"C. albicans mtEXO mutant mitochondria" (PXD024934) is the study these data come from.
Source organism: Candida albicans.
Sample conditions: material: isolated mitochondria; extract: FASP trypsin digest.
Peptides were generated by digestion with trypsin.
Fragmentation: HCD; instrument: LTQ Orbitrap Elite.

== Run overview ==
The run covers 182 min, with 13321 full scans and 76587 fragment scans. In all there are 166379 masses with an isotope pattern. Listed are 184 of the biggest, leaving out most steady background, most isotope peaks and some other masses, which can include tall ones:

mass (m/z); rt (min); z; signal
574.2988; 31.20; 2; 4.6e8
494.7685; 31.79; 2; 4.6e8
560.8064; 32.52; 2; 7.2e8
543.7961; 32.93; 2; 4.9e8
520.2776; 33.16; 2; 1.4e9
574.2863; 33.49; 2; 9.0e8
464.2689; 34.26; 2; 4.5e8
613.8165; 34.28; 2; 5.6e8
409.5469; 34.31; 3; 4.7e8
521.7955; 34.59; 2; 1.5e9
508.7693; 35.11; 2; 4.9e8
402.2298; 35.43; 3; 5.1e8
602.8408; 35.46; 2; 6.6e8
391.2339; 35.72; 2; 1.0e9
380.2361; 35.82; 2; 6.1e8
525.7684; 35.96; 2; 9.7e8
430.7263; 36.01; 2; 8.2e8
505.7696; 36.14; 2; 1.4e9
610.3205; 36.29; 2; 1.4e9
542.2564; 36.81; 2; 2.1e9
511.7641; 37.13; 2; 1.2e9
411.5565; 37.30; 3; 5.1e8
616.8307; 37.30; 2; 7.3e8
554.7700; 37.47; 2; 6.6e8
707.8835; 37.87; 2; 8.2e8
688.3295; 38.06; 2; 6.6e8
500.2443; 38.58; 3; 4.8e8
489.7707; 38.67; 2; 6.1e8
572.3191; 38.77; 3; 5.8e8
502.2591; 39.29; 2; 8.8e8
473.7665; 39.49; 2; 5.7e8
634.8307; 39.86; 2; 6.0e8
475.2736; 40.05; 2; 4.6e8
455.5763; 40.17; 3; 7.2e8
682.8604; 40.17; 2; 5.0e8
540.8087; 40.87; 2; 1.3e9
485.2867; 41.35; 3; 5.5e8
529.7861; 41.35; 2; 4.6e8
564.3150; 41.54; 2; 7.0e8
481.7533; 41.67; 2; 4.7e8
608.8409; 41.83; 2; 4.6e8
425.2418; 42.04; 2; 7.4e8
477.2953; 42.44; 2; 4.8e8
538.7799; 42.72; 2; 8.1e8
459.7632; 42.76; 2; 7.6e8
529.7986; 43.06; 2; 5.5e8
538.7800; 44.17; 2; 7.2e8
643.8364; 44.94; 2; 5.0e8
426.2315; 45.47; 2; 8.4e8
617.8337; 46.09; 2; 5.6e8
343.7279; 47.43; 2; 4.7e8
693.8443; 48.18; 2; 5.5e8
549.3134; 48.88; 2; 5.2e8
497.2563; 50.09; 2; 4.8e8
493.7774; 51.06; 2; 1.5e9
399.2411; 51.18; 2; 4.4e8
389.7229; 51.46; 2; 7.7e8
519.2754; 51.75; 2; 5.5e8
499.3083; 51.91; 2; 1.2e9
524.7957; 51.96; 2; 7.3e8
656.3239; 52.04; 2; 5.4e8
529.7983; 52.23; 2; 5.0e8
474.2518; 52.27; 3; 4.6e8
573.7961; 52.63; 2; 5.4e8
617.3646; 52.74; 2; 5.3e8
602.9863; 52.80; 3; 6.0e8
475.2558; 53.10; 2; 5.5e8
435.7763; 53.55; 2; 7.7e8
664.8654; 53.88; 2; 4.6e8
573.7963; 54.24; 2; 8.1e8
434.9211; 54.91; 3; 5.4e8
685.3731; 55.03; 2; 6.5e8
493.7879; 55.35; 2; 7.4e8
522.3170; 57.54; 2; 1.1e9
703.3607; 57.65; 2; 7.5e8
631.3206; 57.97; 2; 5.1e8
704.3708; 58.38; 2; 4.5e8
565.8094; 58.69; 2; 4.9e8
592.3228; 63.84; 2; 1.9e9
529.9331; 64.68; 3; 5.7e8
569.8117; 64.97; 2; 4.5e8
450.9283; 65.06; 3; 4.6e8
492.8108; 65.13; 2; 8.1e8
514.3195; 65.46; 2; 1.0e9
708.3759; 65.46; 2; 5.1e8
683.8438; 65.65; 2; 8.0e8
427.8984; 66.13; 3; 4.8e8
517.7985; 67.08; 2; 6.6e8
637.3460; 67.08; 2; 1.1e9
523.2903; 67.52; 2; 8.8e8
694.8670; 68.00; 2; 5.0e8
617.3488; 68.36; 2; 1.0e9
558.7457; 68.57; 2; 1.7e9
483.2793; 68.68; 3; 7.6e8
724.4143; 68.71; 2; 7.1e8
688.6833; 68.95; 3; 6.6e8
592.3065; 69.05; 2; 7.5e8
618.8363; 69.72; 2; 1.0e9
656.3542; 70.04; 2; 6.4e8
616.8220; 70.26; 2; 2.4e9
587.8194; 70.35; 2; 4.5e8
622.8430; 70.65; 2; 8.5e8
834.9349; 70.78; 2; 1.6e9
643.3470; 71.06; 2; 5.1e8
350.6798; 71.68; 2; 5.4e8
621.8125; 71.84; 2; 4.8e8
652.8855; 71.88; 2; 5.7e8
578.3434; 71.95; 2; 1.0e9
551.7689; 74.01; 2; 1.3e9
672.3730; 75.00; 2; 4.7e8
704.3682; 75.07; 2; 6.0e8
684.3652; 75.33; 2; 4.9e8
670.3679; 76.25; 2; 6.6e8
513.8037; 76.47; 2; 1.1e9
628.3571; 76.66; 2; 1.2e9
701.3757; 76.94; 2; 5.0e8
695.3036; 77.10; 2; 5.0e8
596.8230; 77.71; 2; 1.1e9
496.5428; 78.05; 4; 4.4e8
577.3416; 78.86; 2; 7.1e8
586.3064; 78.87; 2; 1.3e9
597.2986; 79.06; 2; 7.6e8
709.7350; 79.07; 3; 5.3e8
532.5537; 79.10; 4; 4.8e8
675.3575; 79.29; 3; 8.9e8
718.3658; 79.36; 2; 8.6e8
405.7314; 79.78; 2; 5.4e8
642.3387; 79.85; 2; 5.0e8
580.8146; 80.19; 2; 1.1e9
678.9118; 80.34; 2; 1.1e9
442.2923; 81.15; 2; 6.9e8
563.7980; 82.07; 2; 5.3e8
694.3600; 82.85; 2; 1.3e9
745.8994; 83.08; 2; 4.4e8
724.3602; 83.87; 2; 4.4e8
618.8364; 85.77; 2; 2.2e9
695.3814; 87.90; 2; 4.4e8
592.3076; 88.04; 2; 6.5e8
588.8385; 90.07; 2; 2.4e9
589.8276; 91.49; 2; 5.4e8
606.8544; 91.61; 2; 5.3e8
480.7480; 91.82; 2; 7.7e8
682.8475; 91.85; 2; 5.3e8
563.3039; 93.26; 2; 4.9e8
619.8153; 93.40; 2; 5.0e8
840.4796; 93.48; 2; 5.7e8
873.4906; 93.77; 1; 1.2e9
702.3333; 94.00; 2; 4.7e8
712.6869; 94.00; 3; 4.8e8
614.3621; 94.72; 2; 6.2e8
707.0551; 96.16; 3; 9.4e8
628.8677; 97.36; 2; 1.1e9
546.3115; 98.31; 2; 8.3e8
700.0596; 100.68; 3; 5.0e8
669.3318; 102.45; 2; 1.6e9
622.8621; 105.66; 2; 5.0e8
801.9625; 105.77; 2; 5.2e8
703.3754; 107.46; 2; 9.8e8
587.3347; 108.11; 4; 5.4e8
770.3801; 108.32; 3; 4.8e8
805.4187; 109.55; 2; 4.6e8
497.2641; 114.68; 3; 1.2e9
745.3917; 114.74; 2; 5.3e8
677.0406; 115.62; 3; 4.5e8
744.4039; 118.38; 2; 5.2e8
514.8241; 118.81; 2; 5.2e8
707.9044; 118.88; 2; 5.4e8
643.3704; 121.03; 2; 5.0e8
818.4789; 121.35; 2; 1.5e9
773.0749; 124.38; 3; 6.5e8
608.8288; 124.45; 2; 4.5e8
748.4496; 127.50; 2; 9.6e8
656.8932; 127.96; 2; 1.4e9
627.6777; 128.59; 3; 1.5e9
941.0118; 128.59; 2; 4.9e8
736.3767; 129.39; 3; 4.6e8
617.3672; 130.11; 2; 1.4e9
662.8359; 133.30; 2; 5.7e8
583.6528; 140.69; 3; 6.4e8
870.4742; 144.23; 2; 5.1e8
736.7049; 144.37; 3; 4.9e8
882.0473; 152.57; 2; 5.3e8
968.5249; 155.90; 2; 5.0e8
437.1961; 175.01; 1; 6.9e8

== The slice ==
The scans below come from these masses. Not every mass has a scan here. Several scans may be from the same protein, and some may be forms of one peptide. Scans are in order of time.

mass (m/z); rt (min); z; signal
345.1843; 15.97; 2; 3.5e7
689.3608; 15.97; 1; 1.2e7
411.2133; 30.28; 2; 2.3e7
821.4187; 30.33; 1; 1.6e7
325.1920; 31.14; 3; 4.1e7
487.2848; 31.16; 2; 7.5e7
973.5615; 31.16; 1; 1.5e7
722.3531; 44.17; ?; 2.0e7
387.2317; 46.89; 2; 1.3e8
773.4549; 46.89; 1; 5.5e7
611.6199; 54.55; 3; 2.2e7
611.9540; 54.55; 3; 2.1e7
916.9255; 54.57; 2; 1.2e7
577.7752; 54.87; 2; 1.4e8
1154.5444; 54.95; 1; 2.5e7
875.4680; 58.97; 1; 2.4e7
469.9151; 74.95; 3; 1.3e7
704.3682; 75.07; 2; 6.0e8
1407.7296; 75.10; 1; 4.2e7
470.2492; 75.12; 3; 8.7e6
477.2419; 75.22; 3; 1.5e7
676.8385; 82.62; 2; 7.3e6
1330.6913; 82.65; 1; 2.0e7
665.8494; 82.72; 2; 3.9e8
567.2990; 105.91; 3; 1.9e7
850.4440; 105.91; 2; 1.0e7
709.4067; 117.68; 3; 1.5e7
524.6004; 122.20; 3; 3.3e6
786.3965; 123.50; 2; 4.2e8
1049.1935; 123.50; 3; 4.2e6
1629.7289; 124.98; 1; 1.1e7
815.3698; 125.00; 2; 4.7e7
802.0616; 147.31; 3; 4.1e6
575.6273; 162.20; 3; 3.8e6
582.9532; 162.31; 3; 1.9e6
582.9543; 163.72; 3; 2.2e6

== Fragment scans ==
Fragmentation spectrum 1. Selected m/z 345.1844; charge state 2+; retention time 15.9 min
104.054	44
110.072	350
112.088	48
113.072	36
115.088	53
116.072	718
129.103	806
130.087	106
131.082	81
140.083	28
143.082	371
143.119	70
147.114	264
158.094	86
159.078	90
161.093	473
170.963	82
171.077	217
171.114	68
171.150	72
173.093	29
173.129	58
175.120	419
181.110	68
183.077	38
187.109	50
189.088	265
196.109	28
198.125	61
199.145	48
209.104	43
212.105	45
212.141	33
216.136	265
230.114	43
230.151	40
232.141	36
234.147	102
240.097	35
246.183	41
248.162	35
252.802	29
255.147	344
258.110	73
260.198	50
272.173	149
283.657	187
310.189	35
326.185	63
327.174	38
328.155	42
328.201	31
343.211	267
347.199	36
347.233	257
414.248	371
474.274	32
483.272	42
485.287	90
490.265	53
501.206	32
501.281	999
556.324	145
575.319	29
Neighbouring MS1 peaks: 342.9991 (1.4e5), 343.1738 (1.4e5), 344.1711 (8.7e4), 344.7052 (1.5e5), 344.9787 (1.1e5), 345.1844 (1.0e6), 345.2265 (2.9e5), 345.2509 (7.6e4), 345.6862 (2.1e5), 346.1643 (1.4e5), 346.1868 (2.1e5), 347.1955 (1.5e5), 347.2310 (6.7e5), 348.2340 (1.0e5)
Potential peptides:
#1 STSAAPR - 98%
Peak annotations:
y1 175.12
y2 272.17
y3 343.21
y4 414.25
y5 501.28
b2 189.09
y1-NH3 158.09
y2-NH3 255.15
y3-NH3 326.19
y5-H2O 483.27
b2-H2O 171.08
b3-H2O 258.11
a2 161.09
int. AA-CO 115.09
int. SA-CO 131.08
int. AA 143.08
int. SA 159.08
int. SAA-H2O 212.11
int. SAA 230.11
Imm-R-NH3 112.09

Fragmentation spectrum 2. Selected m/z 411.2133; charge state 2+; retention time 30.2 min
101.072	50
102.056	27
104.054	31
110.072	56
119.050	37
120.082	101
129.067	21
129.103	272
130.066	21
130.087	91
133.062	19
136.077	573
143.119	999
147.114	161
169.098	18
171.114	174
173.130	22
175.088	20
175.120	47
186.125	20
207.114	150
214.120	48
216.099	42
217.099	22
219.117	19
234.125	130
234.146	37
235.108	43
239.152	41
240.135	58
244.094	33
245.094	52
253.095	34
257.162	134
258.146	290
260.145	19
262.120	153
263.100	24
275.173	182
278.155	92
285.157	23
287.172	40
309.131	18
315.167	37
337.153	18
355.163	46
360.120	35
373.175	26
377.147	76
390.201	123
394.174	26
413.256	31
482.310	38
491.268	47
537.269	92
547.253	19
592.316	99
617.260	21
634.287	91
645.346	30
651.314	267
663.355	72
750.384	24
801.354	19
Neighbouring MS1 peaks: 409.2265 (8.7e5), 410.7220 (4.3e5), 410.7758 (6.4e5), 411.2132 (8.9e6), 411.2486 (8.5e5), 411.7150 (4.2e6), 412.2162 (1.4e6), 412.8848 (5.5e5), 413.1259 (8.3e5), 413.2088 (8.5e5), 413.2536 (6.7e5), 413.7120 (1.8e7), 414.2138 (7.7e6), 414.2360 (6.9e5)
Potential peptides:
#1 AVNFDQK - 99%
Peak annotations:
y1 147.11
y2 275.17
y3 390.20
y4 537.27
y5 651.31
y6 750.38
b2 171.11
b3 285.16
b5 547.25
y1-H2O 129.10
y1-NH3 130.09
y2-NH3 258.15
y3-NH3 373.18
y5-NH3 634.29
a2 143.12
a3 257.16
int. VN-CO 186.13
int. VN 214.12
int. DQ-CO 216.10
int. NF-CO 234.13
int. DQ 244.09
int. NF 262.12
int. NFD 377.15
Imm-Q 101.07
Imm-F 120.08

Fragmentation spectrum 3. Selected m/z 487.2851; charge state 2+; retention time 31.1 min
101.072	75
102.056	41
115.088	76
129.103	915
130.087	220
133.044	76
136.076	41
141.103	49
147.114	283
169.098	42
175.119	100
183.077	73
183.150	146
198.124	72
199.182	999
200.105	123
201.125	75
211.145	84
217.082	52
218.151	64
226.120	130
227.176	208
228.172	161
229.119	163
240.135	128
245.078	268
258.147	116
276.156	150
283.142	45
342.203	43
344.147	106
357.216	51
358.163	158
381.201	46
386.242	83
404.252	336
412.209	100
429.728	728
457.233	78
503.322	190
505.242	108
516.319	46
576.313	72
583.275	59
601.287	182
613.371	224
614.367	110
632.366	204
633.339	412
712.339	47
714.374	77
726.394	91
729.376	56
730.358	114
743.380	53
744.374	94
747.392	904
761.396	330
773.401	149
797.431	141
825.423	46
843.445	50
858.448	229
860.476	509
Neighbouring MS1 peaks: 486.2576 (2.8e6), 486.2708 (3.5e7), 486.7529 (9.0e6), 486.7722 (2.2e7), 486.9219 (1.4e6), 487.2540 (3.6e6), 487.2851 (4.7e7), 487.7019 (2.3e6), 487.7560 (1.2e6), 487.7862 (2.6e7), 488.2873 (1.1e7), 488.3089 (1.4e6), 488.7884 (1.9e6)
Potential peptides:
#1 ILDEVKEK - 99%
Peak annotations:
y1 147.11
y2 276.16
y3 404.25
y4 503.32
y5 632.37
y6 747.39
y7 860.48
b2 227.18
b3 342.20
y1-H2O 129.10
y1-NH3 130.09
y2-H2O 258.15
y3-H2O 386.24
y6-H2O 729.38
y6-NH3 730.36
y7-NH3 843.45
a2 199.18
int. DEV 344.15
int. EVK 357.22
int. LDE 358.16
int. LDEV 457.23
Imm-E 102.06

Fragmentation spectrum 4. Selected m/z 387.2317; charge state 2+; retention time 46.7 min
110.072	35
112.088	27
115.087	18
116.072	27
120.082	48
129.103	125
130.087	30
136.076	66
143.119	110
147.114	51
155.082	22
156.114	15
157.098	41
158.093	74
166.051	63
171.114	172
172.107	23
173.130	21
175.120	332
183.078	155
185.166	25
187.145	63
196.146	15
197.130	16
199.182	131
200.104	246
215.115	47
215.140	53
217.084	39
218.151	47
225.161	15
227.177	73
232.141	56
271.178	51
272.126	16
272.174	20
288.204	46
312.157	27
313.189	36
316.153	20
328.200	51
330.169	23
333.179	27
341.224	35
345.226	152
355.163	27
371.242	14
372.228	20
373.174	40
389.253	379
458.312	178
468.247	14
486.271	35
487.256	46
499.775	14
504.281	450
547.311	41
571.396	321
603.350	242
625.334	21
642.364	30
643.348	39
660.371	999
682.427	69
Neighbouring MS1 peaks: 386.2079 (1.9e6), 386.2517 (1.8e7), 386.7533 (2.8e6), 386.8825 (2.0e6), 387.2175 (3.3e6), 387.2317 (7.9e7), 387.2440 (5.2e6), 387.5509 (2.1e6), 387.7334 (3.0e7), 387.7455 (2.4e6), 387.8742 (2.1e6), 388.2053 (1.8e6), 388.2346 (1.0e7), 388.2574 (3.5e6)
Potential peptides:
#1 LGVDTIR - 99%
Peak annotations:
y1 175.12
y2 288.20
y3 389.25
y4 504.28
y5 603.35
y6 660.37
b2 171.11
y1-NH3 158.09
y2-NH3 271.18
y3-H2O 371.24
y3-NH3 372.23
y4-H2O 486.27
y4-NH3 487.26
y6-H2O 642.36
y6-NH3 643.35
b5-H2O 468.25
a2 143.12
int. GV-CO 129.10
int. GV 157.10
int. TI-CO 187.15
int. TI-H2O 197.13
int. TI 215.14
int. DT 217.08
int. GVD 272.13
int. DTI-H2O 312.16
int. VDT 316.15
int. DTI 330.17
int. GVDT 373.17
Imm-R-NH3 112.09
Apparently also in the isolation window: AQLIIGR, charge 2, m/z 385.75; its peaks: b2 200.10, y2 232.14, b3 313.19, y3 345.23, y4 458.31, y5 571.40

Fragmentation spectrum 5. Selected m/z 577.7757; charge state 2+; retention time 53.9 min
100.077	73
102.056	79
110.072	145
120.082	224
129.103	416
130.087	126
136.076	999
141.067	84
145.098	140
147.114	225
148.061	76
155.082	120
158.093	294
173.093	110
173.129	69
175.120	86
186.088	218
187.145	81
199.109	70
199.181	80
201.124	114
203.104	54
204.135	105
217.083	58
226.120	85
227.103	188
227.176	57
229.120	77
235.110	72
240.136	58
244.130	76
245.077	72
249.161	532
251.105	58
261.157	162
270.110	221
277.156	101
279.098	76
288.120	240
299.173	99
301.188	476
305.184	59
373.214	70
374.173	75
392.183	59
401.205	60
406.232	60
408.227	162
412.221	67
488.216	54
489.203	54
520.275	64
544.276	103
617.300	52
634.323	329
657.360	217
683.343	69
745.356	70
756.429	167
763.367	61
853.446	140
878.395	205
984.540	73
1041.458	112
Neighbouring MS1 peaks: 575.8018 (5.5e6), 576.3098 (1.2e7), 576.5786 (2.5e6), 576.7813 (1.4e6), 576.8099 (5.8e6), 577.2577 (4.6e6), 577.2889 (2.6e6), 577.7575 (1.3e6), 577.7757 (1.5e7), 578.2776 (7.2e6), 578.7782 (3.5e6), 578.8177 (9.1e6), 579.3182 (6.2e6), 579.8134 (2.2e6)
Potential peptides:
#1 IYDEPEFNK - 99%
Peak annotations:
y1 147.11
y2 261.16
y3 408.23
y5 634.32
y6 763.37
y7 878.40
y8 1041.46
b2 277.16
b3 392.18
y1-H2O 129.10
y1-NH3 130.09
y2-NH3 244.13
y5-NH3 617.30
y6-H2O 745.36
b3-H2O 374.17
a2 249.16
int. PEFN 488.22
Imm-E 102.06
Imm-F 120.08
Imm-Y 136.08
Apparently also in the isolation window: NALGLYNTTGK, charge 2, m/z 576.31; its peaks: b2 186.09, y2 204.14, b3 299.17, y3 305.18, y4 406.23, y5 520.28, y6 683.34, y8 853.45

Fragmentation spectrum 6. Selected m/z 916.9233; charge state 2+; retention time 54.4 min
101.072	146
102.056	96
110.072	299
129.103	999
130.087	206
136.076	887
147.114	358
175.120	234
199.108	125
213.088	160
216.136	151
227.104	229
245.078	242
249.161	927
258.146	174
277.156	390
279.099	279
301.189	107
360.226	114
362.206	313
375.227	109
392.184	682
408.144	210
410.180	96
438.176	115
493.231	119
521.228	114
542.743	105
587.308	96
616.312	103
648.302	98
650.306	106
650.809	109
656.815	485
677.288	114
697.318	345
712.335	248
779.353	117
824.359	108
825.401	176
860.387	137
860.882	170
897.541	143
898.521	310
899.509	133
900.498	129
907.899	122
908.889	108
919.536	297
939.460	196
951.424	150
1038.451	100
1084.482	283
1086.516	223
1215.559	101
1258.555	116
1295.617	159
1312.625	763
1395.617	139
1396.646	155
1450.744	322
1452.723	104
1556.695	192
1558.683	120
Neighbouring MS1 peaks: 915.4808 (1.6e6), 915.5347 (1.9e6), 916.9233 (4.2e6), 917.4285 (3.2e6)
Relative to scan 5, this peptide measures about 678.30 Da heavier. Shared peaks include that scan's b2, b3 and y1. Moved by the same mass: scan 5's y2 to 939.46 (y8 here), y5 to 1312.63 (y11 here), y7 to 1556.70 (y13 here).
Potential peptides:
#1 IYDEPEFNKGYDSQK - 99%
Peak annotations:
y1 147.11
y3 362.21
y6 697.32
y8 939.46
y10 1215.56
y11 1312.63
y11 2+ 656.82
y13 1556.70
y14 2+ 860.39
b2 277.16
b3 392.18
b4 521.23
b13 1558.68
y1-H2O 129.10
y1-NH3 130.09
y2-NH3 258.15
y11-NH3 2+ 648.30
y12-H2O 2+ 712.34
a2 249.16
a4 493.23
int. EP-CO 199.11
int. EP 227.10
int. DE 245.08
int. YD 279.10
int. YDE 408.14
int. PEFNK 616.31
Imm-Q 101.07
Imm-E 102.06
Imm-Y 136.08
y14 2+ M+1 860.88

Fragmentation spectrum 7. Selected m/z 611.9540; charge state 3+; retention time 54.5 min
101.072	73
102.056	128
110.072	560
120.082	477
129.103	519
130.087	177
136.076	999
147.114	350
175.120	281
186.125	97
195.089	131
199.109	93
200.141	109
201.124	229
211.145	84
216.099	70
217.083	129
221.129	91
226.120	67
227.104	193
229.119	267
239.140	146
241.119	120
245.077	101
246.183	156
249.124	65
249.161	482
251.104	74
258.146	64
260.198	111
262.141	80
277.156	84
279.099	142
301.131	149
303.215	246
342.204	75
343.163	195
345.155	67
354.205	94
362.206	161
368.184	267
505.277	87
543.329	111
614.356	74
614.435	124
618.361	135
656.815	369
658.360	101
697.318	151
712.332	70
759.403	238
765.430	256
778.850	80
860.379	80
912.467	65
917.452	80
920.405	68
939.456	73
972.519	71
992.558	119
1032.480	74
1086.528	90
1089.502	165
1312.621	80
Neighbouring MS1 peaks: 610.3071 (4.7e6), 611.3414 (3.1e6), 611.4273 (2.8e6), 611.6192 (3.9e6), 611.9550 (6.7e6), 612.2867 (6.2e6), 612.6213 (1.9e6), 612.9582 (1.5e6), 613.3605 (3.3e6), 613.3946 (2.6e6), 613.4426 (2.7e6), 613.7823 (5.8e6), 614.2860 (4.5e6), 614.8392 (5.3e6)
Potential peptides:
#1 IYDEPEFNKGYDSQK as its M+1 isotope - 99%
Peak annotations:
y1 147.11
y3 362.21
y6 697.32
y8 939.46
y9 1086.53
y11 1312.62
y11 2+ 656.82
y13 2+ 778.85
y14 2+ 860.38
b2 277.16
y1-H2O 129.10
y1-NH3 130.09
y2-NH3 258.15
y12-H2O 2+ 712.33
a2 249.16
Imm-Q 101.07
Imm-E 102.06
Imm-F 120.08
Imm-Y 136.08

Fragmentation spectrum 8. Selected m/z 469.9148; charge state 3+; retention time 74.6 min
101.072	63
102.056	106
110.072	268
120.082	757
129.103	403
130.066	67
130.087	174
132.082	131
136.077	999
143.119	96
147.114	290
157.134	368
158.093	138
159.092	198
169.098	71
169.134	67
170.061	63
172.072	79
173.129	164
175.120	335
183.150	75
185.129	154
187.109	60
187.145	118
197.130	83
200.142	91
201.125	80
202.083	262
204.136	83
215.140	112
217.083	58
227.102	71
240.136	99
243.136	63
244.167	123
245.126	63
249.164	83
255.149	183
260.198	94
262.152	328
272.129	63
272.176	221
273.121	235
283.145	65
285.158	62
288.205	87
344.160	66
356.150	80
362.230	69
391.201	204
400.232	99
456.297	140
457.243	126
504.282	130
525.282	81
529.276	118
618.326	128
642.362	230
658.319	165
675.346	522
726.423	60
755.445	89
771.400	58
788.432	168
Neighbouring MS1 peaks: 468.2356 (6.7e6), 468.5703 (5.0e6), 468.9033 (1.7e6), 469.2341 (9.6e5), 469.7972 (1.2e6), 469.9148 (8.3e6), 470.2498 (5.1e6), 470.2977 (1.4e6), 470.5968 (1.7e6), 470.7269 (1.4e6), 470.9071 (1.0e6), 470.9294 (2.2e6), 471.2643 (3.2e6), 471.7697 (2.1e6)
Potential peptides:
#1 ALSNAYIGNLESR - 99%
Peak annotations:
y1 175.12
y2 262.15
y4 504.28
y5 618.33
y6 675.35
y7 788.43
b2 185.13
b5 457.24
y1-NH3 158.09
y2-NH3 245.13
y6-NH3 658.32
y7-NH3 771.40
a2 157.13
a3 244.17
int. SNA 273.12
int. IGN 285.16
Imm-E 102.06
Imm-Y 136.08

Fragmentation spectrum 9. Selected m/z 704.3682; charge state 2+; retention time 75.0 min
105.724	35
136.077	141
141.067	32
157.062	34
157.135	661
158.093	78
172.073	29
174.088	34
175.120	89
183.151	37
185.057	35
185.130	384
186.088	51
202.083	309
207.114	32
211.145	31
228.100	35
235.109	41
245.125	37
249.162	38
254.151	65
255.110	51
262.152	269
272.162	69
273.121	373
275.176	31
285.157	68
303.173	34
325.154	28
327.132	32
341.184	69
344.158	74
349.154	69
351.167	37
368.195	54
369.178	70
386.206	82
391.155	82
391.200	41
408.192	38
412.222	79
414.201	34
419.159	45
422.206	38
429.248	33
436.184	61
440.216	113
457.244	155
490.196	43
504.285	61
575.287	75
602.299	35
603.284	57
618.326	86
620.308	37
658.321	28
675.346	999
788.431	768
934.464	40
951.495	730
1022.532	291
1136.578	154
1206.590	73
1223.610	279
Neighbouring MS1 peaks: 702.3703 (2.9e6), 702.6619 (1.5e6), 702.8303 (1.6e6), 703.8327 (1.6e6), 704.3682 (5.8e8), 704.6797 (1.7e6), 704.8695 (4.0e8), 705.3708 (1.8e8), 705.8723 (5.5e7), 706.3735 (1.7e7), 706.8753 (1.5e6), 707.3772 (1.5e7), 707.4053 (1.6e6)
Same neutral mass as scan 8, at another charge and at about the same time. Recurring here: scan 8's b2, b5, y1, y2, y4, y5, y6 and y7.
Potential peptides:
#1 ALSNAYIGNLESR - 99%
Peak annotations:
y1 175.12
y2 262.15
y3 391.20
y4 504.29
y5 618.33
y6 675.35
y7 788.43
y8 951.50
y9 1022.53
y10 1136.58
y11 1223.61
b2 185.13
b3 272.16
b4 386.21
b5 457.24
b6 620.31
y1-NH3 158.09
y2-NH3 245.13
y6-NH3 658.32
y8-NH3 934.46
y11-NH3 1206.59
b3-H2O 254.15
b4-H2O 368.20
b4-NH3 369.18
b5-NH3 440.22
b6-H2O 602.30
b6-NH3 603.28
a2 157.14
a5 429.25
int. GN 172.07
int. SN-CO 174.09
int. NA 186.09
int. SN 202.08
int. AY-CO 207.11
int. AY 235.11
int. SNA-H2O 255.11
int. SNA 273.12
int. IGN 285.16
int. NAY 349.15
int. GNLE 414.20
int. SNAY 436.18
Imm-Y 136.08

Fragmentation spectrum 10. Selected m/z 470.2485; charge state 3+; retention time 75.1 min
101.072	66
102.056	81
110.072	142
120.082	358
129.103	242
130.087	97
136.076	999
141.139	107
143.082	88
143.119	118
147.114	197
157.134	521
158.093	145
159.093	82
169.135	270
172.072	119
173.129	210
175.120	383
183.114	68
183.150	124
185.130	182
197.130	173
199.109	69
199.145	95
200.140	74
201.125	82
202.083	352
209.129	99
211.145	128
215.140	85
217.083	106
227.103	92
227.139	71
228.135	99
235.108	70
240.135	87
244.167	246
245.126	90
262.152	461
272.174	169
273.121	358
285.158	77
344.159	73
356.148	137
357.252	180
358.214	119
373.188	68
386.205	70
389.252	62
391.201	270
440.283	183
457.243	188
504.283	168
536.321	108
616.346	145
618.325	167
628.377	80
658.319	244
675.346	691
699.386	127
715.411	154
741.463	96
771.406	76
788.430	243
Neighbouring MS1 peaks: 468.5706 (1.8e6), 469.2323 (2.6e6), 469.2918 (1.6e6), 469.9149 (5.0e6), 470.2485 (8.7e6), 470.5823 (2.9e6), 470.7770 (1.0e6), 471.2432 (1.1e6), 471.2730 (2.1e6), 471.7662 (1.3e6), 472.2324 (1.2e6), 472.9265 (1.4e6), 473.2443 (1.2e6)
Potential peptides:
#1 ALSNAYIGNLESR as its M+1 isotope - 99%
Peak annotations:
y1 175.12
y2 262.15
y4 504.28
y5 618.33
y6 675.35
y7 788.43
b2 185.13
b4 386.21
b5 457.24
y1-NH3 158.09
y2-NH3 245.13
y3-H2O 373.19
y6-NH3 658.32
y7-NH3 771.41
a2 157.13
a3 244.17
int. GN 172.07
int. LS-CO 173.13
int. LS-H2O 183.11
int. NL-CO 200.14
int. LS 201.13
int. SN 202.08
int. ES 217.08
int. NL 228.14
int. AY 235.11
int. SNA 273.12
int. IGN 285.16
Imm-E 102.06
Imm-Y 136.08

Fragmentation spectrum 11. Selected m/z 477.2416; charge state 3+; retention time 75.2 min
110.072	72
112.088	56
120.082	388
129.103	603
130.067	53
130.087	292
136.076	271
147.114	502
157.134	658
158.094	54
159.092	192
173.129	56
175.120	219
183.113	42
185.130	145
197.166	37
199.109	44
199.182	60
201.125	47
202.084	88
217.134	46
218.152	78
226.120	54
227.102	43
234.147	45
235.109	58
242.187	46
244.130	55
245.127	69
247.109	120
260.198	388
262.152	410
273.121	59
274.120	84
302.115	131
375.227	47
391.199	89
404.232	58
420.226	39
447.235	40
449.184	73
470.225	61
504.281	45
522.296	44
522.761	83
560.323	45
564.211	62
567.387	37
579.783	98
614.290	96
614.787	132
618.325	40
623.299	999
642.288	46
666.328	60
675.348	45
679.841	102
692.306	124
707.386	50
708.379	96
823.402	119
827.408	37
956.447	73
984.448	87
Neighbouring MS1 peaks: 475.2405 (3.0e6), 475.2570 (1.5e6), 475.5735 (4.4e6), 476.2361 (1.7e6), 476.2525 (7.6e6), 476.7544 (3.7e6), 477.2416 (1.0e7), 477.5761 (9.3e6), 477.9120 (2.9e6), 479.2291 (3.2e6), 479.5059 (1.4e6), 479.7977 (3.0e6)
Potential peptides: unassigned

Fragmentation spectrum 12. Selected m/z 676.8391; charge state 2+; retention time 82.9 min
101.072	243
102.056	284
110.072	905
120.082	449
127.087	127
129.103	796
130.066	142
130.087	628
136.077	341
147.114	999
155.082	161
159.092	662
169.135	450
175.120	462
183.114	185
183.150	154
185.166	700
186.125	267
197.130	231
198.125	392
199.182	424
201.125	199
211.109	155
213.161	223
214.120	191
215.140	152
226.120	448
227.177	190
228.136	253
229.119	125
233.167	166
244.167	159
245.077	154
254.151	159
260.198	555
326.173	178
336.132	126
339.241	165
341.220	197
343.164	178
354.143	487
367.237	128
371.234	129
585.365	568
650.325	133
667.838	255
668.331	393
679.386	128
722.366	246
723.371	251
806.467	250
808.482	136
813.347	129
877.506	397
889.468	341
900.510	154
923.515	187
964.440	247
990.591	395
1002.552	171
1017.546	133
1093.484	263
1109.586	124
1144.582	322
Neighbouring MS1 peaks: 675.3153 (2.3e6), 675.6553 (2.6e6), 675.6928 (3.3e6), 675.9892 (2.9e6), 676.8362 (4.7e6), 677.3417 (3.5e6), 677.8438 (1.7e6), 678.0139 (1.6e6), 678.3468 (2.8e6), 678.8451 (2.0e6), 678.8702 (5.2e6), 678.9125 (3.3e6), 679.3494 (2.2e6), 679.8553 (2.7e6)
Potential peptides:
#1 QDQQTLIDELK + a sodium ion in place of a proton (+21.982 Da) (site open) - 40%
Peak annotations:
y1 147.11
y2 260.20
y9 1109.59
b8 964.44
b9 1093.48
y1-H2O 129.10
y1-NH3 130.09
y3-H2O 371.23
b3-H2O 354.14
a1 101.07
parent-H2O 2+ 667.84
parent-NH3 2+ 668.33
Imm-E 102.06

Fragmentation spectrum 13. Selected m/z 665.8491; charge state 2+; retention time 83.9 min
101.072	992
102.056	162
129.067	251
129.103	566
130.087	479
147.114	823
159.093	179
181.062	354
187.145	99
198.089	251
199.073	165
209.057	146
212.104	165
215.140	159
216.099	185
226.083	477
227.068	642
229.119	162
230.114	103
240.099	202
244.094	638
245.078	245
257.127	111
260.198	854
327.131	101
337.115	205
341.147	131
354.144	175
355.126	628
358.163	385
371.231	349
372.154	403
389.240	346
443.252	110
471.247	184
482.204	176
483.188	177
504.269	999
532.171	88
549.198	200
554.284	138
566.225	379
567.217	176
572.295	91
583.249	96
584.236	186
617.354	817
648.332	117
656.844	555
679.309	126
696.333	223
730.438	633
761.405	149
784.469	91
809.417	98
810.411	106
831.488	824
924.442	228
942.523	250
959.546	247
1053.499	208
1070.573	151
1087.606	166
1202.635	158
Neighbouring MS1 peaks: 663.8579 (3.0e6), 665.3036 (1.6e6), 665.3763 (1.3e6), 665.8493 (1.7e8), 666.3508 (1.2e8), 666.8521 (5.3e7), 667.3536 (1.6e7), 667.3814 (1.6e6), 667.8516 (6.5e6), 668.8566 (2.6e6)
Potential peptides:
#1 QDQQTLIDELK - 99%
Peak annotations:
y1 147.11
y2 260.20
y3 389.24
y4 504.27
y5 617.35
y6 730.44
y7 831.49
y8 959.55
y9 1087.61
y10 1202.64
b2 244.09
b3 372.15
y1-H2O 129.10
y1-NH3 130.09
y3-H2O 371.23
y8-NH3 942.52
y9-NH3 1070.57
b2-H2O 226.08
b2-NH3 227.07
b3-H2O 354.14
b3-NH3 355.13
b4-H2O 482.20
b4-NH3 483.19
b5-H2O 583.25
b5-NH3 584.24
b6-H2O 696.33
b7-H2O 809.42
b7-NH3 810.41
b8-H2O 924.44
b9-H2O 1053.50
a1 101.07
a2 216.10
parent-H2O 2+ 656.84
int. TL-CO 187.15
int. QT-H2O 212.10
int. TL 215.14
int. ID 229.12
int. QT 230.11
int. DE 245.08
int. QQ 257.13
int. IDE 358.16
int. TLID 443.25
int. LIDE 471.25
Imm-E 102.06

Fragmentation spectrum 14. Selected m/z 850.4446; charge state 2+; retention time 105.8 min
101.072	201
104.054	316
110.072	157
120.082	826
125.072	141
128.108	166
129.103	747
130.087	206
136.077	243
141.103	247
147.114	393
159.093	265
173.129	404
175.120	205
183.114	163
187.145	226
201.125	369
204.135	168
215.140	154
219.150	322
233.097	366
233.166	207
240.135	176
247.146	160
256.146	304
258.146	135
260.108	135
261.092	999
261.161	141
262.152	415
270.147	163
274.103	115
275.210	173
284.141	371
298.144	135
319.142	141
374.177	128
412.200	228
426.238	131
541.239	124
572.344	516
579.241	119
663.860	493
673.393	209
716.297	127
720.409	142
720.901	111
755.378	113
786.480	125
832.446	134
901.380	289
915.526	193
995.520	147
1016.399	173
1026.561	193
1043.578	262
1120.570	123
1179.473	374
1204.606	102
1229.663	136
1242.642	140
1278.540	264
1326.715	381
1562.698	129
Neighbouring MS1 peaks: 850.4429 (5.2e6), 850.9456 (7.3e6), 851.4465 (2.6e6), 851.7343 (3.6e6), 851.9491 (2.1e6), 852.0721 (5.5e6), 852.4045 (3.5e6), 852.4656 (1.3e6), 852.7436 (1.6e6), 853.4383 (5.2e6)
Potential peptides:
#1 MELPWQELTPAEKK - 99%
Peak annotations:
y1 147.11
y2 275.21
y5 572.34
y6 673.39
y7 786.48
y8 915.53
y9 1043.58
y10 1229.66
y11 1326.72
y11 2+ 663.86
y12 2+ 720.41
b2 261.09
b3 374.18
y1-H2O 129.10
y1-NH3 130.09
y9-NH3 1026.56
a2 233.10
int. TPA 270.15
int. PAE 298.14
int. PWQ 412.20
int. PAEK 426.24
int. PWQELT 755.38
Imm-Q 101.07
Imm-M 104.05
Imm-W 159.09

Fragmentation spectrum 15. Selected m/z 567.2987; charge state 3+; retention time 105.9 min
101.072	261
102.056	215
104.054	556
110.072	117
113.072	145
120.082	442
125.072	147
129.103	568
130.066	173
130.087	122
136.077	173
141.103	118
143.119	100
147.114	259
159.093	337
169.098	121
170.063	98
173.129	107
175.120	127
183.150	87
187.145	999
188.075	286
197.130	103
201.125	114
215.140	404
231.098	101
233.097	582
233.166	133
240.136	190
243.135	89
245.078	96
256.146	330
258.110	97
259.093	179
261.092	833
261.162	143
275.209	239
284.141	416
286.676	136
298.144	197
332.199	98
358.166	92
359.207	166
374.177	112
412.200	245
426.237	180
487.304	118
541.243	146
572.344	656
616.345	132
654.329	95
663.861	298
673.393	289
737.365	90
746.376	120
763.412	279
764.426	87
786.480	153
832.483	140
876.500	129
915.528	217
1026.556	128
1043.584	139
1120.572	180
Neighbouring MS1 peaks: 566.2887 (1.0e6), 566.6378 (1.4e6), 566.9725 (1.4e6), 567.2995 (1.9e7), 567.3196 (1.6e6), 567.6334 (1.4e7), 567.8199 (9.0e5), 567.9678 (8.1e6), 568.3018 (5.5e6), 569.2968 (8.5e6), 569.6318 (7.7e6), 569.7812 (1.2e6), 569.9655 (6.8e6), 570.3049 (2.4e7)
The same neutral mass as scan 14, in a different charge state and at about the same time. The peaks in common include scan 14's y1, y2, y5, y6, y7, y8, y9 and y11 2+.
Potential peptides:
#1 MELPWQELTPAEKK - 99%
Peak annotations:
y1 147.11
y2 275.21
y5 572.34
y5 2+ 286.68
y6 673.39
y7 786.48
y8 915.53
y9 1043.58
y11 2+ 663.86
b2 261.09
b3 374.18
y1-H2O 129.10
y1-NH3 130.09
y9-NH3 1026.56
a2 233.10
int. PAE 298.14
int. PWQ 412.20
int. PAEK 426.24
int. PWQE 541.24
int. PWQEL 654.33
Imm-Q 101.07
Imm-E 102.06
Imm-M 104.05
Imm-W 159.09

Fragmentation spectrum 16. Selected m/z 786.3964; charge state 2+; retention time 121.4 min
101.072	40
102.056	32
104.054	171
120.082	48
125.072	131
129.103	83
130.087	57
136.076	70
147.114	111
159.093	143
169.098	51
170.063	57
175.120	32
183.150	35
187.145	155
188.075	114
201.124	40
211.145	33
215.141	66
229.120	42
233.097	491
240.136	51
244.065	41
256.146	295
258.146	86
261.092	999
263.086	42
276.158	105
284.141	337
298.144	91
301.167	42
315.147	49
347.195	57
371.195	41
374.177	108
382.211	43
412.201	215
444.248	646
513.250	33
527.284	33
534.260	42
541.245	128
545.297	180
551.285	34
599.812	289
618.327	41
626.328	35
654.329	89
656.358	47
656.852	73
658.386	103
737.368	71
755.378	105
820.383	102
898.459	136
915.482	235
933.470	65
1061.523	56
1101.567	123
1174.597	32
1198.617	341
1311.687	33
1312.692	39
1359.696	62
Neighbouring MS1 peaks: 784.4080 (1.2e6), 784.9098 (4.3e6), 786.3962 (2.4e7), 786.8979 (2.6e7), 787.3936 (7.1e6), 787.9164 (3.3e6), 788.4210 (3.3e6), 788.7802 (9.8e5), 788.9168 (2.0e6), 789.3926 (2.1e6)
Against scan 15, this peptide measures about 128.10 Da lighter. The peaks in common include scan 15's b2, b3 and y1. Moved by the same mass, divided by the ion's charge: scan 15's y5 to 444.25 (y4 here), y6 to 545.30 (y5 here), y7 to 658.39 (y6 here), y9 to 915.48 (y8 here), y11 2+ to 599.81 (y10 2+ here).
Potential peptides:
#1 MELPWQELTPAEK - 99%
Peak annotations:
y1 147.11
y2 276.16
y3 347.20
y4 444.25
y5 545.30
y6 658.39
y8 915.48
y9 1101.57
y9 2+ 551.29
y10 1198.62
y10 2+ 599.81
y11 2+ 656.36
b2 261.09
b3 374.18
y1-H2O 129.10
y1-NH3 130.09
y2-H2O 258.15
y5-H2O 527.28
y8-NH3 898.46
a2 233.10
int. PA 169.10
int. LP-CO 183.15
int. LT-CO 187.15
int. LP 211.15
int. LT 215.14
int. PW-CO 256.15
int. PW 284.14
int. PAE 298.14
int. WQ 315.15
int. QEL 371.20
int. PWQ 412.20
int. PWQE 541.25
int. PWQEL 654.33
int. PWQELT 755.38
Imm-Q 101.07
Imm-E 102.06
Imm-M 104.05
Imm-W 159.09

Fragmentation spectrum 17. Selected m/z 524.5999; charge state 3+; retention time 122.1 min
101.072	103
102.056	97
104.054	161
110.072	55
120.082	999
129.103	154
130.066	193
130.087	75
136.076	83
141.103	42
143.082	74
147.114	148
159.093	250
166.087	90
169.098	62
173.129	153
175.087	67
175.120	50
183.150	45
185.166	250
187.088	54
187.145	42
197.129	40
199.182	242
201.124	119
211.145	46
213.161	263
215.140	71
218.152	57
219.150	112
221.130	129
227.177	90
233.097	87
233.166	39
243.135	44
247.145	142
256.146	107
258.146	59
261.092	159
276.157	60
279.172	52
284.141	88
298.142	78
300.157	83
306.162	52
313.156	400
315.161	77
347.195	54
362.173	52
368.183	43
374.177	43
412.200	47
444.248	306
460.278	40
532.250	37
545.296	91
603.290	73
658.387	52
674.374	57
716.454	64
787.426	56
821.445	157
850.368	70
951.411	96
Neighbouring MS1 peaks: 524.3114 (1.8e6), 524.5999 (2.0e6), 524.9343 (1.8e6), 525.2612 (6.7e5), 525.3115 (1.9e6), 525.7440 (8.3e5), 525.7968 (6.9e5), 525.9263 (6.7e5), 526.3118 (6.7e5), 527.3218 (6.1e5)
Same neutral mass as scan 16, in a different charge state. The peaks in common include scan 16's b2, b3, y1, y2, y3, y4, y5 and y6.
Potential peptides:
#1 MELPWQELTPAEK - 99%
Peak annotations:
y1 147.11
y2 276.16
y3 347.20
y4 444.25
y5 545.30
y6 658.39
y7 787.43
b2 261.09
b3 374.18
y1-H2O 129.10
y1-NH3 130.09
y2-H2O 258.15
a2 233.10
int. PAE 298.14
int. PWQ 412.20
Imm-Q 101.07
Imm-E 102.06
Imm-M 104.05
Imm-W 159.09

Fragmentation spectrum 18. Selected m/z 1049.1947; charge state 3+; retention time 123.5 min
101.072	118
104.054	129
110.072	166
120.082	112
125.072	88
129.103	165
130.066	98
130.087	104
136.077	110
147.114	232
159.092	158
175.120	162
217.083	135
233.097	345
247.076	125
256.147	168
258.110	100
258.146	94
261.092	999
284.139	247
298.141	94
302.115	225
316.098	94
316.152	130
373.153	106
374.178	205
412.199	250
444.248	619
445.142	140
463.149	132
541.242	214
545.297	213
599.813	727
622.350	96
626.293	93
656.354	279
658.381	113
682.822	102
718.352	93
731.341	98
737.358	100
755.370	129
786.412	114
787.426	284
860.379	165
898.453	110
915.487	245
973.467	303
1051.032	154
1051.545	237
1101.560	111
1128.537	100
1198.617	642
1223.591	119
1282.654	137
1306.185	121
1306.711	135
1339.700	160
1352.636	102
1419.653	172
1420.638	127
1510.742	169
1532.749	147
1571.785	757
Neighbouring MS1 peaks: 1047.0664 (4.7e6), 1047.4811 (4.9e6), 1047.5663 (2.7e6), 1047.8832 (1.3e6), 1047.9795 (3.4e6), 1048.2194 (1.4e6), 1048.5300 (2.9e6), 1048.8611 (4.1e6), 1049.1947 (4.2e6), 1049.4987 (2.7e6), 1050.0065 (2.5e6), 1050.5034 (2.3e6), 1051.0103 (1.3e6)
Potential peptides:
#1 Q[Deamidated]DQQTLIDELKSRM[Oxidation]ELPWQELTPAEK as its M+2 isotope - 30%
#2 QDQQ[Deamidated]TLIDELKSRM[Oxidation]ELPWQELTPAEK as its M+2 isotope - 30%
#3 QDQ[Deamidated]QTLIDELKSRM[Oxidation]ELPWQELTPAEK as its M+2 isotope - 20%
#4 QDQQTLIDELKSRM[Oxidation]ELPWQELTPAEK as its M+3 isotope - 10%
A deamidated peptide is hard to tell from a heavier isotope of the unmodified one.
Peak annotations, taking the likeliest candidate:
y1 147.11
y4 444.25
y5 545.30
y6 658.38
y7 787.43
y8 915.49
y9 1101.56
y10 1198.62
y10 2+ 599.81
y11 2+ 656.35
y1-H2O 129.10
y1-NH3 130.09
y2-H2O 258.15
y8-NH3 898.45
a2 217.08
int. PAE 298.14
int. PWQ 412.20
int. PWQE 541.24
Imm-Q 101.07
Imm-M 104.05
Imm-W 159.09

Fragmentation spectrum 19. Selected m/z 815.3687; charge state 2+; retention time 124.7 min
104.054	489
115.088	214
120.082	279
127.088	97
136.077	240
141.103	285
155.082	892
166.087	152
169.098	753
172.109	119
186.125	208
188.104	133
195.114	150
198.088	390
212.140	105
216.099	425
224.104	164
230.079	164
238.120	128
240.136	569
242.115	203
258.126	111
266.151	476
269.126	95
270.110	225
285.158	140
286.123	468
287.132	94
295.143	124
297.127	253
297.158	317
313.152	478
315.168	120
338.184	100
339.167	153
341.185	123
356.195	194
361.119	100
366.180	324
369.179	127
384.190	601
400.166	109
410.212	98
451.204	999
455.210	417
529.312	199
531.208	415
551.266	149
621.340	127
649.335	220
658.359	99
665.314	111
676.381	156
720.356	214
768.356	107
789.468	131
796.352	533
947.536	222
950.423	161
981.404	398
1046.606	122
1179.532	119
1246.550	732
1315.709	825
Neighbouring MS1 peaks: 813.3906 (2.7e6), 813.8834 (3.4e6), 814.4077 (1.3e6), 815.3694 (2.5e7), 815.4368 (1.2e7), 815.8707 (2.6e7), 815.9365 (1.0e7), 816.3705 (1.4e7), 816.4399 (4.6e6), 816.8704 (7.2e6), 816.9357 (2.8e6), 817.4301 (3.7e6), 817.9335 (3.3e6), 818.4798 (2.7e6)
Potential peptides:
#1 GSPAAPPAPGMGGMPGMF - 90%
Peak annotations:
y1 166.09
y2 297.13
y4 451.20
y10 981.40
y13 1246.55
b3 242.12
b4 313.15
b5 384.19
b8 649.34
b14 1179.53
b3-H2O 224.10
b4-H2O 295.14
b5-H2O 366.18
a4 285.16
a5 356.20
a8 621.34
int. PAA 240.14
int. APP 266.15
int. PGM 286.12
int. PGMGG 400.17
int. PGMGGM 531.21
int. PPAPGM 551.27
Imm-M 104.05
Imm-F 120.08
Apparently also in the isolation window: NTVPGDVSALFPSGLR, charge 2, m/z 815.43; its peaks: b2 216.10, b3 315.17, y5 529.31, y6 676.38, y7 789.47, y9 947.54, y10 1046.61, y13 1315.71

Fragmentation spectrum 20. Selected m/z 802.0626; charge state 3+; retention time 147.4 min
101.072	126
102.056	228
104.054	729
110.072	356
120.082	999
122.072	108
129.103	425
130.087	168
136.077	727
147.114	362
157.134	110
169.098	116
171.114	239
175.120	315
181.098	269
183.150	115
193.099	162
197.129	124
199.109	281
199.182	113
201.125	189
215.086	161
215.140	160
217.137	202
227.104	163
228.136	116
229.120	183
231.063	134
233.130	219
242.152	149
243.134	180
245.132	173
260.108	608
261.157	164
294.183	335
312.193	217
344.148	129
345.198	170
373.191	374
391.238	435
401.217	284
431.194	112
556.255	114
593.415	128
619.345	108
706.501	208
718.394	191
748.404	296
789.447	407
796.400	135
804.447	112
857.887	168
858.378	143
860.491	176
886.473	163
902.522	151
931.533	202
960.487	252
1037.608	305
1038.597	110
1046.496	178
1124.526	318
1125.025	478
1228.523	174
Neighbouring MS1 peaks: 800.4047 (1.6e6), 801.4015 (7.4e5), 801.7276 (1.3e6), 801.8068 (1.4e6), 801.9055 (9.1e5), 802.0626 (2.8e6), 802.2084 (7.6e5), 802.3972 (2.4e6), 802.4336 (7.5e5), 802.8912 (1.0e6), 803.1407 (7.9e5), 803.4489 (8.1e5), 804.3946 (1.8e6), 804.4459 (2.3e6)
Potential peptides:
#1 GYDSQKGEFTDMIAAGIIDPFK as its M+1 isotope - 90%
Peak annotations:
y1 147.11
y2 294.18
y3 391.24
y5 619.35
y7 789.45
y8 860.49
y9 931.53
b11 1228.52
y1-H2O 129.10
y1-NH3 130.09
b20-H2O 2+ 1046.50
a2 193.10
int. AGI 242.15
int. SQKG 401.22
Imm-Q 101.07
Imm-E 102.06
Imm-M 104.05
Imm-F 120.08
Imm-Y 136.08

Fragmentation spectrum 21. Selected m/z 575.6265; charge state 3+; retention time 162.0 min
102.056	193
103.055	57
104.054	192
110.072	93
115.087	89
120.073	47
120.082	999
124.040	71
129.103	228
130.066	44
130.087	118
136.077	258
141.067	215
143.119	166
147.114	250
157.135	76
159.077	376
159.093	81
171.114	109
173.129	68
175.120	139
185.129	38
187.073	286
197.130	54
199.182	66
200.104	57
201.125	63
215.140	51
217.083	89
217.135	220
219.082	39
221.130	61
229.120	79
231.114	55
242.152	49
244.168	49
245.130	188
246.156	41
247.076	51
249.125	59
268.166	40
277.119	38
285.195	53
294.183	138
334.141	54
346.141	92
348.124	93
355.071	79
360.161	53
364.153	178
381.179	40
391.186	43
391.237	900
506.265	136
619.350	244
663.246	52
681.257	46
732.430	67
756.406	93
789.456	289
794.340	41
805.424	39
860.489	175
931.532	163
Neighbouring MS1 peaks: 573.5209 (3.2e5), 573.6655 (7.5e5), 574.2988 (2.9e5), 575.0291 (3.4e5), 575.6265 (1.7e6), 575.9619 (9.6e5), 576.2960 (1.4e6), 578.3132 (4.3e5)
Potential peptides:
#1 GEFTDMIAAGIIDPFK - 99%
Peak annotations:
y1 147.11
y2 294.18
y3 391.24
y4 506.27
y5 619.35
y6 732.43
y7 789.46
y8 860.49
y9 931.53
b2 187.07
b3 334.14
b6 681.26
b7 794.34
y1-H2O 129.10
y1-NH3 130.09
b6-H2O 663.25
a2 159.08
int. GI-CO 143.12
int. IA-CO 157.14
int. GI 171.11
int. IA 185.13
int. AAG 200.10
int. ID-CO 201.13
int. TD 217.08
int. PF-CO 217.14
int. DM-CO 219.08
int. FT-CO 221.13
int. ID 229.12
int. FT-H2O 231.11
int. AGI 242.15
int. PF 245.13
int. DM 247.08
int. FT 249.13
int. EF 277.12
int. FTD-H2O 346.14
int. TDM 348.12
int. DMI 360.16
int. FTD 364.15
Imm-E 102.06
Imm-M 104.05
Imm-F 120.08

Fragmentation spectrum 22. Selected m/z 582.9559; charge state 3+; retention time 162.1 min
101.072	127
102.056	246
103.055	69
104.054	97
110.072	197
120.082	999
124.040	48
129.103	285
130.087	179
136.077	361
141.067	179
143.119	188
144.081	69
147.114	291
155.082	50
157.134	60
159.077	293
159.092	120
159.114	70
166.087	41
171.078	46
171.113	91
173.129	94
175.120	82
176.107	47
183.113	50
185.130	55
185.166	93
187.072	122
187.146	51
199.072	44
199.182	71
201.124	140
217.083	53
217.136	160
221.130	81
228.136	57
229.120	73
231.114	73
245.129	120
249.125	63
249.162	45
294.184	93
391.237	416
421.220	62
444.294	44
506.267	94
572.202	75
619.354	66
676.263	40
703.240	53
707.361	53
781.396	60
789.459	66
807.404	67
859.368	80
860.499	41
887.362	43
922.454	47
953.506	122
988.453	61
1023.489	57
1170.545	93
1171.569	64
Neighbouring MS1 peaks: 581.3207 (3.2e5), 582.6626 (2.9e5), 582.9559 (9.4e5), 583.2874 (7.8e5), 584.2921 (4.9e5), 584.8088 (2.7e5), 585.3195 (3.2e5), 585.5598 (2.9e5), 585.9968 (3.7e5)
Compared with scan 21, this peptide measures about 21.99 Da heavier. Shared peaks include scan 21's b2, y1, y2, y3, y4, y5, y7 and y8. Shifted by that mass: scan 21's b6 to 703.24.
Potential peptides:
#1 GEFTDMIAAGIIDPFK plus a sodium ion in place of a proton (+21.982 Da), site not determined - 90%
Peak annotations:
y1 147.11
y2 294.18
y3 391.24
y4 506.27
y5 619.35
y7 789.46
y8 860.50
y13 2+ 707.36
b2 187.07
b5 572.20
b6 703.24
b8 887.36
y1-H2O 129.10
y1-NH3 130.09
a2 159.08
a8 859.37
Imm-E 102.06
Imm-M 104.05
Imm-F 120.08

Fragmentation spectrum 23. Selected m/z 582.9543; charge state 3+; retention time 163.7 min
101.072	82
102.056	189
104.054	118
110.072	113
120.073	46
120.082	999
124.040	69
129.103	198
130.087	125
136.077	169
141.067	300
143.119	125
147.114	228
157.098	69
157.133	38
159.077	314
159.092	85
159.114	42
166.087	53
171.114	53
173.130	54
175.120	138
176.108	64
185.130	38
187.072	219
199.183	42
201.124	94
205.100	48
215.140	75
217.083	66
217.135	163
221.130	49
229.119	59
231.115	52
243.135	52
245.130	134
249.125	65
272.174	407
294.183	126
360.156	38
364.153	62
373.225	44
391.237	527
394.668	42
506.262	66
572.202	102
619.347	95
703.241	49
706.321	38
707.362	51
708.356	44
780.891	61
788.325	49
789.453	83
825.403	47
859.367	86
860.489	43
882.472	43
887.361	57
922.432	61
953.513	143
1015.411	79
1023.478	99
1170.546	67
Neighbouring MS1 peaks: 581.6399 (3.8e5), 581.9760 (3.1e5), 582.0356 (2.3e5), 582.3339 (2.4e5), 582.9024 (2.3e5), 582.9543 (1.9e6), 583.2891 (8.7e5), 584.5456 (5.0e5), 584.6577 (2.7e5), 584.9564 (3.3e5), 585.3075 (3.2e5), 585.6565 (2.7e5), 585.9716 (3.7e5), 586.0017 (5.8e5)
Same precursor as scan 22, but 2 min later. The peaks in common include scan 22's y1, y2, y3, y4, y5, y7, y8 and y13 2+.
Potential peptides:
#1 GEFTDMIAAGIIDPFK with a sodium ion in place of a proton (+21.982 Da) (unlocalised) - 90%
Peak annotations:
y1 147.11
y2 294.18
y3 391.24
y4 506.26
y5 619.35
y7 789.45
y8 860.49
y13 2+ 707.36
y14 2+ 780.89
b2 187.07
b5 572.20
b6 703.24
b8 887.36
b10 1015.41
y1-H2O 129.10
y1-NH3 130.09
y3-H2O 373.23
a2 159.08
a8 859.37
int. GI-CO 143.12
int. IA-CO 157.13
int. GI 171.11
int. IA 185.13
int. ID-CO 201.12
int. PF-CO 217.14
int. FT-CO 221.13
int. ID 229.12
int. FT-H2O 231.12
int. PF 245.13
int. FT 249.13
int. DPF 360.16
Imm-E 102.06
Imm-M 104.05
Imm-F 120.08

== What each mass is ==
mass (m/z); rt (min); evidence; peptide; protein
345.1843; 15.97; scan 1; STSAAPR; COX5
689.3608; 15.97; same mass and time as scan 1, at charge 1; STSAAPR; COX5
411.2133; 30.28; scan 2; AVNFDQK; HSP60
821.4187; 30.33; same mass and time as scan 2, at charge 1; AVNFDQK; HSP60
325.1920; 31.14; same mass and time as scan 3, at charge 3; ILDEVKEK; HSP60
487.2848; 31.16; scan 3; ILDEVKEK; HSP60
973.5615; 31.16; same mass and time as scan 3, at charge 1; ILDEVKEK; HSP60
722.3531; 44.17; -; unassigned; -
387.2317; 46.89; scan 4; LGVDTIR; HSP60
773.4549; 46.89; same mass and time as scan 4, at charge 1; LGVDTIR; HSP60
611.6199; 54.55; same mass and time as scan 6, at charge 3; IYDEPEFNKGYDSQK; HSP60
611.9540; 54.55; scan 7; IYDEPEFNKGYDSQK as its M+1 isotope; HSP60
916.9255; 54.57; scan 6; IYDEPEFNKGYDSQK; HSP60
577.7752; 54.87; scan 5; IYDEPEFNK; HSP60
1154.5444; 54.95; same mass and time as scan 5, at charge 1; IYDEPEFNK; HSP60
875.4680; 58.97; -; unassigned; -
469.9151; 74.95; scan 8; ALSNAYIGNLESR; COX5
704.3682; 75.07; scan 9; ALSNAYIGNLESR; COX5
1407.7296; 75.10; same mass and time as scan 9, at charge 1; ALSNAYIGNLESR; COX5
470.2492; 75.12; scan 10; ALSNAYIGNLESR as its M+1 isotope; COX5
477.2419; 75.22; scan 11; unassigned; -
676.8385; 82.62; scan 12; QDQQTLIDELK plus a sodium ion in place of a proton (+21.982 Da), site not determined (only a guess); COX5, if the peptide is right
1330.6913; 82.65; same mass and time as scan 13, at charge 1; QDQQTLIDELK; COX5
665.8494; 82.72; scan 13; QDQQTLIDELK; COX5
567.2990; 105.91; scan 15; MELPWQELTPAEKK; COX5
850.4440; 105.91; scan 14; MELPWQELTPAEKK; COX5
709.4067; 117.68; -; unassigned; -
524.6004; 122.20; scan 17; MELPWQELTPAEK; COX5
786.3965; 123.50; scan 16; MELPWQELTPAEK; COX5
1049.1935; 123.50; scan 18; Q[Deamidated]DQQTLIDELKSRM[Oxidation]ELPWQELTPAEK as its M+2 isotope (uncertain); COX5
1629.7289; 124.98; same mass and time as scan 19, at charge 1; GSPAAPPAPGMGGMPGMF; HSP60
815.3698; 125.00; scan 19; GSPAAPPAPGMGGMPGMF; HSP60
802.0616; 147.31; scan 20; GYDSQKGEFTDMIAAGIIDPFK as its M+1 isotope; HSP60
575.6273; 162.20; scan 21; GEFTDMIAAGIIDPFK; HSP60
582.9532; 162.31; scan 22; GEFTDMIAAGIIDPFK with a sodium ion in place of a proton (+21.982 Da) (unlocalised); HSP60
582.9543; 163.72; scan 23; GEFTDMIAAGIIDPFK with a sodium ion in place of a proton (+21.982 Da) (unlocalised); HSP60

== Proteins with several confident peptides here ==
- Scans 1, 8, 9, 10, 13, 14, 15, 16, 17 and 18: 6 peptides of Cytochrome c oxidase subunit Va (COX5, Q5APK5). These scans cover residues 32-51 and 58-84 of its 165 residues. Scan 12 may belong here too.
- Scans 2, 3, 4, 5, 6, 7, 19, 20, 21, 22 and 23: 8 peptides of Heat shock protein 60, mitochondrial (HSP60, O74261). These scans cover residues 442-463, 488-518 and 549-566 of its 566 residues.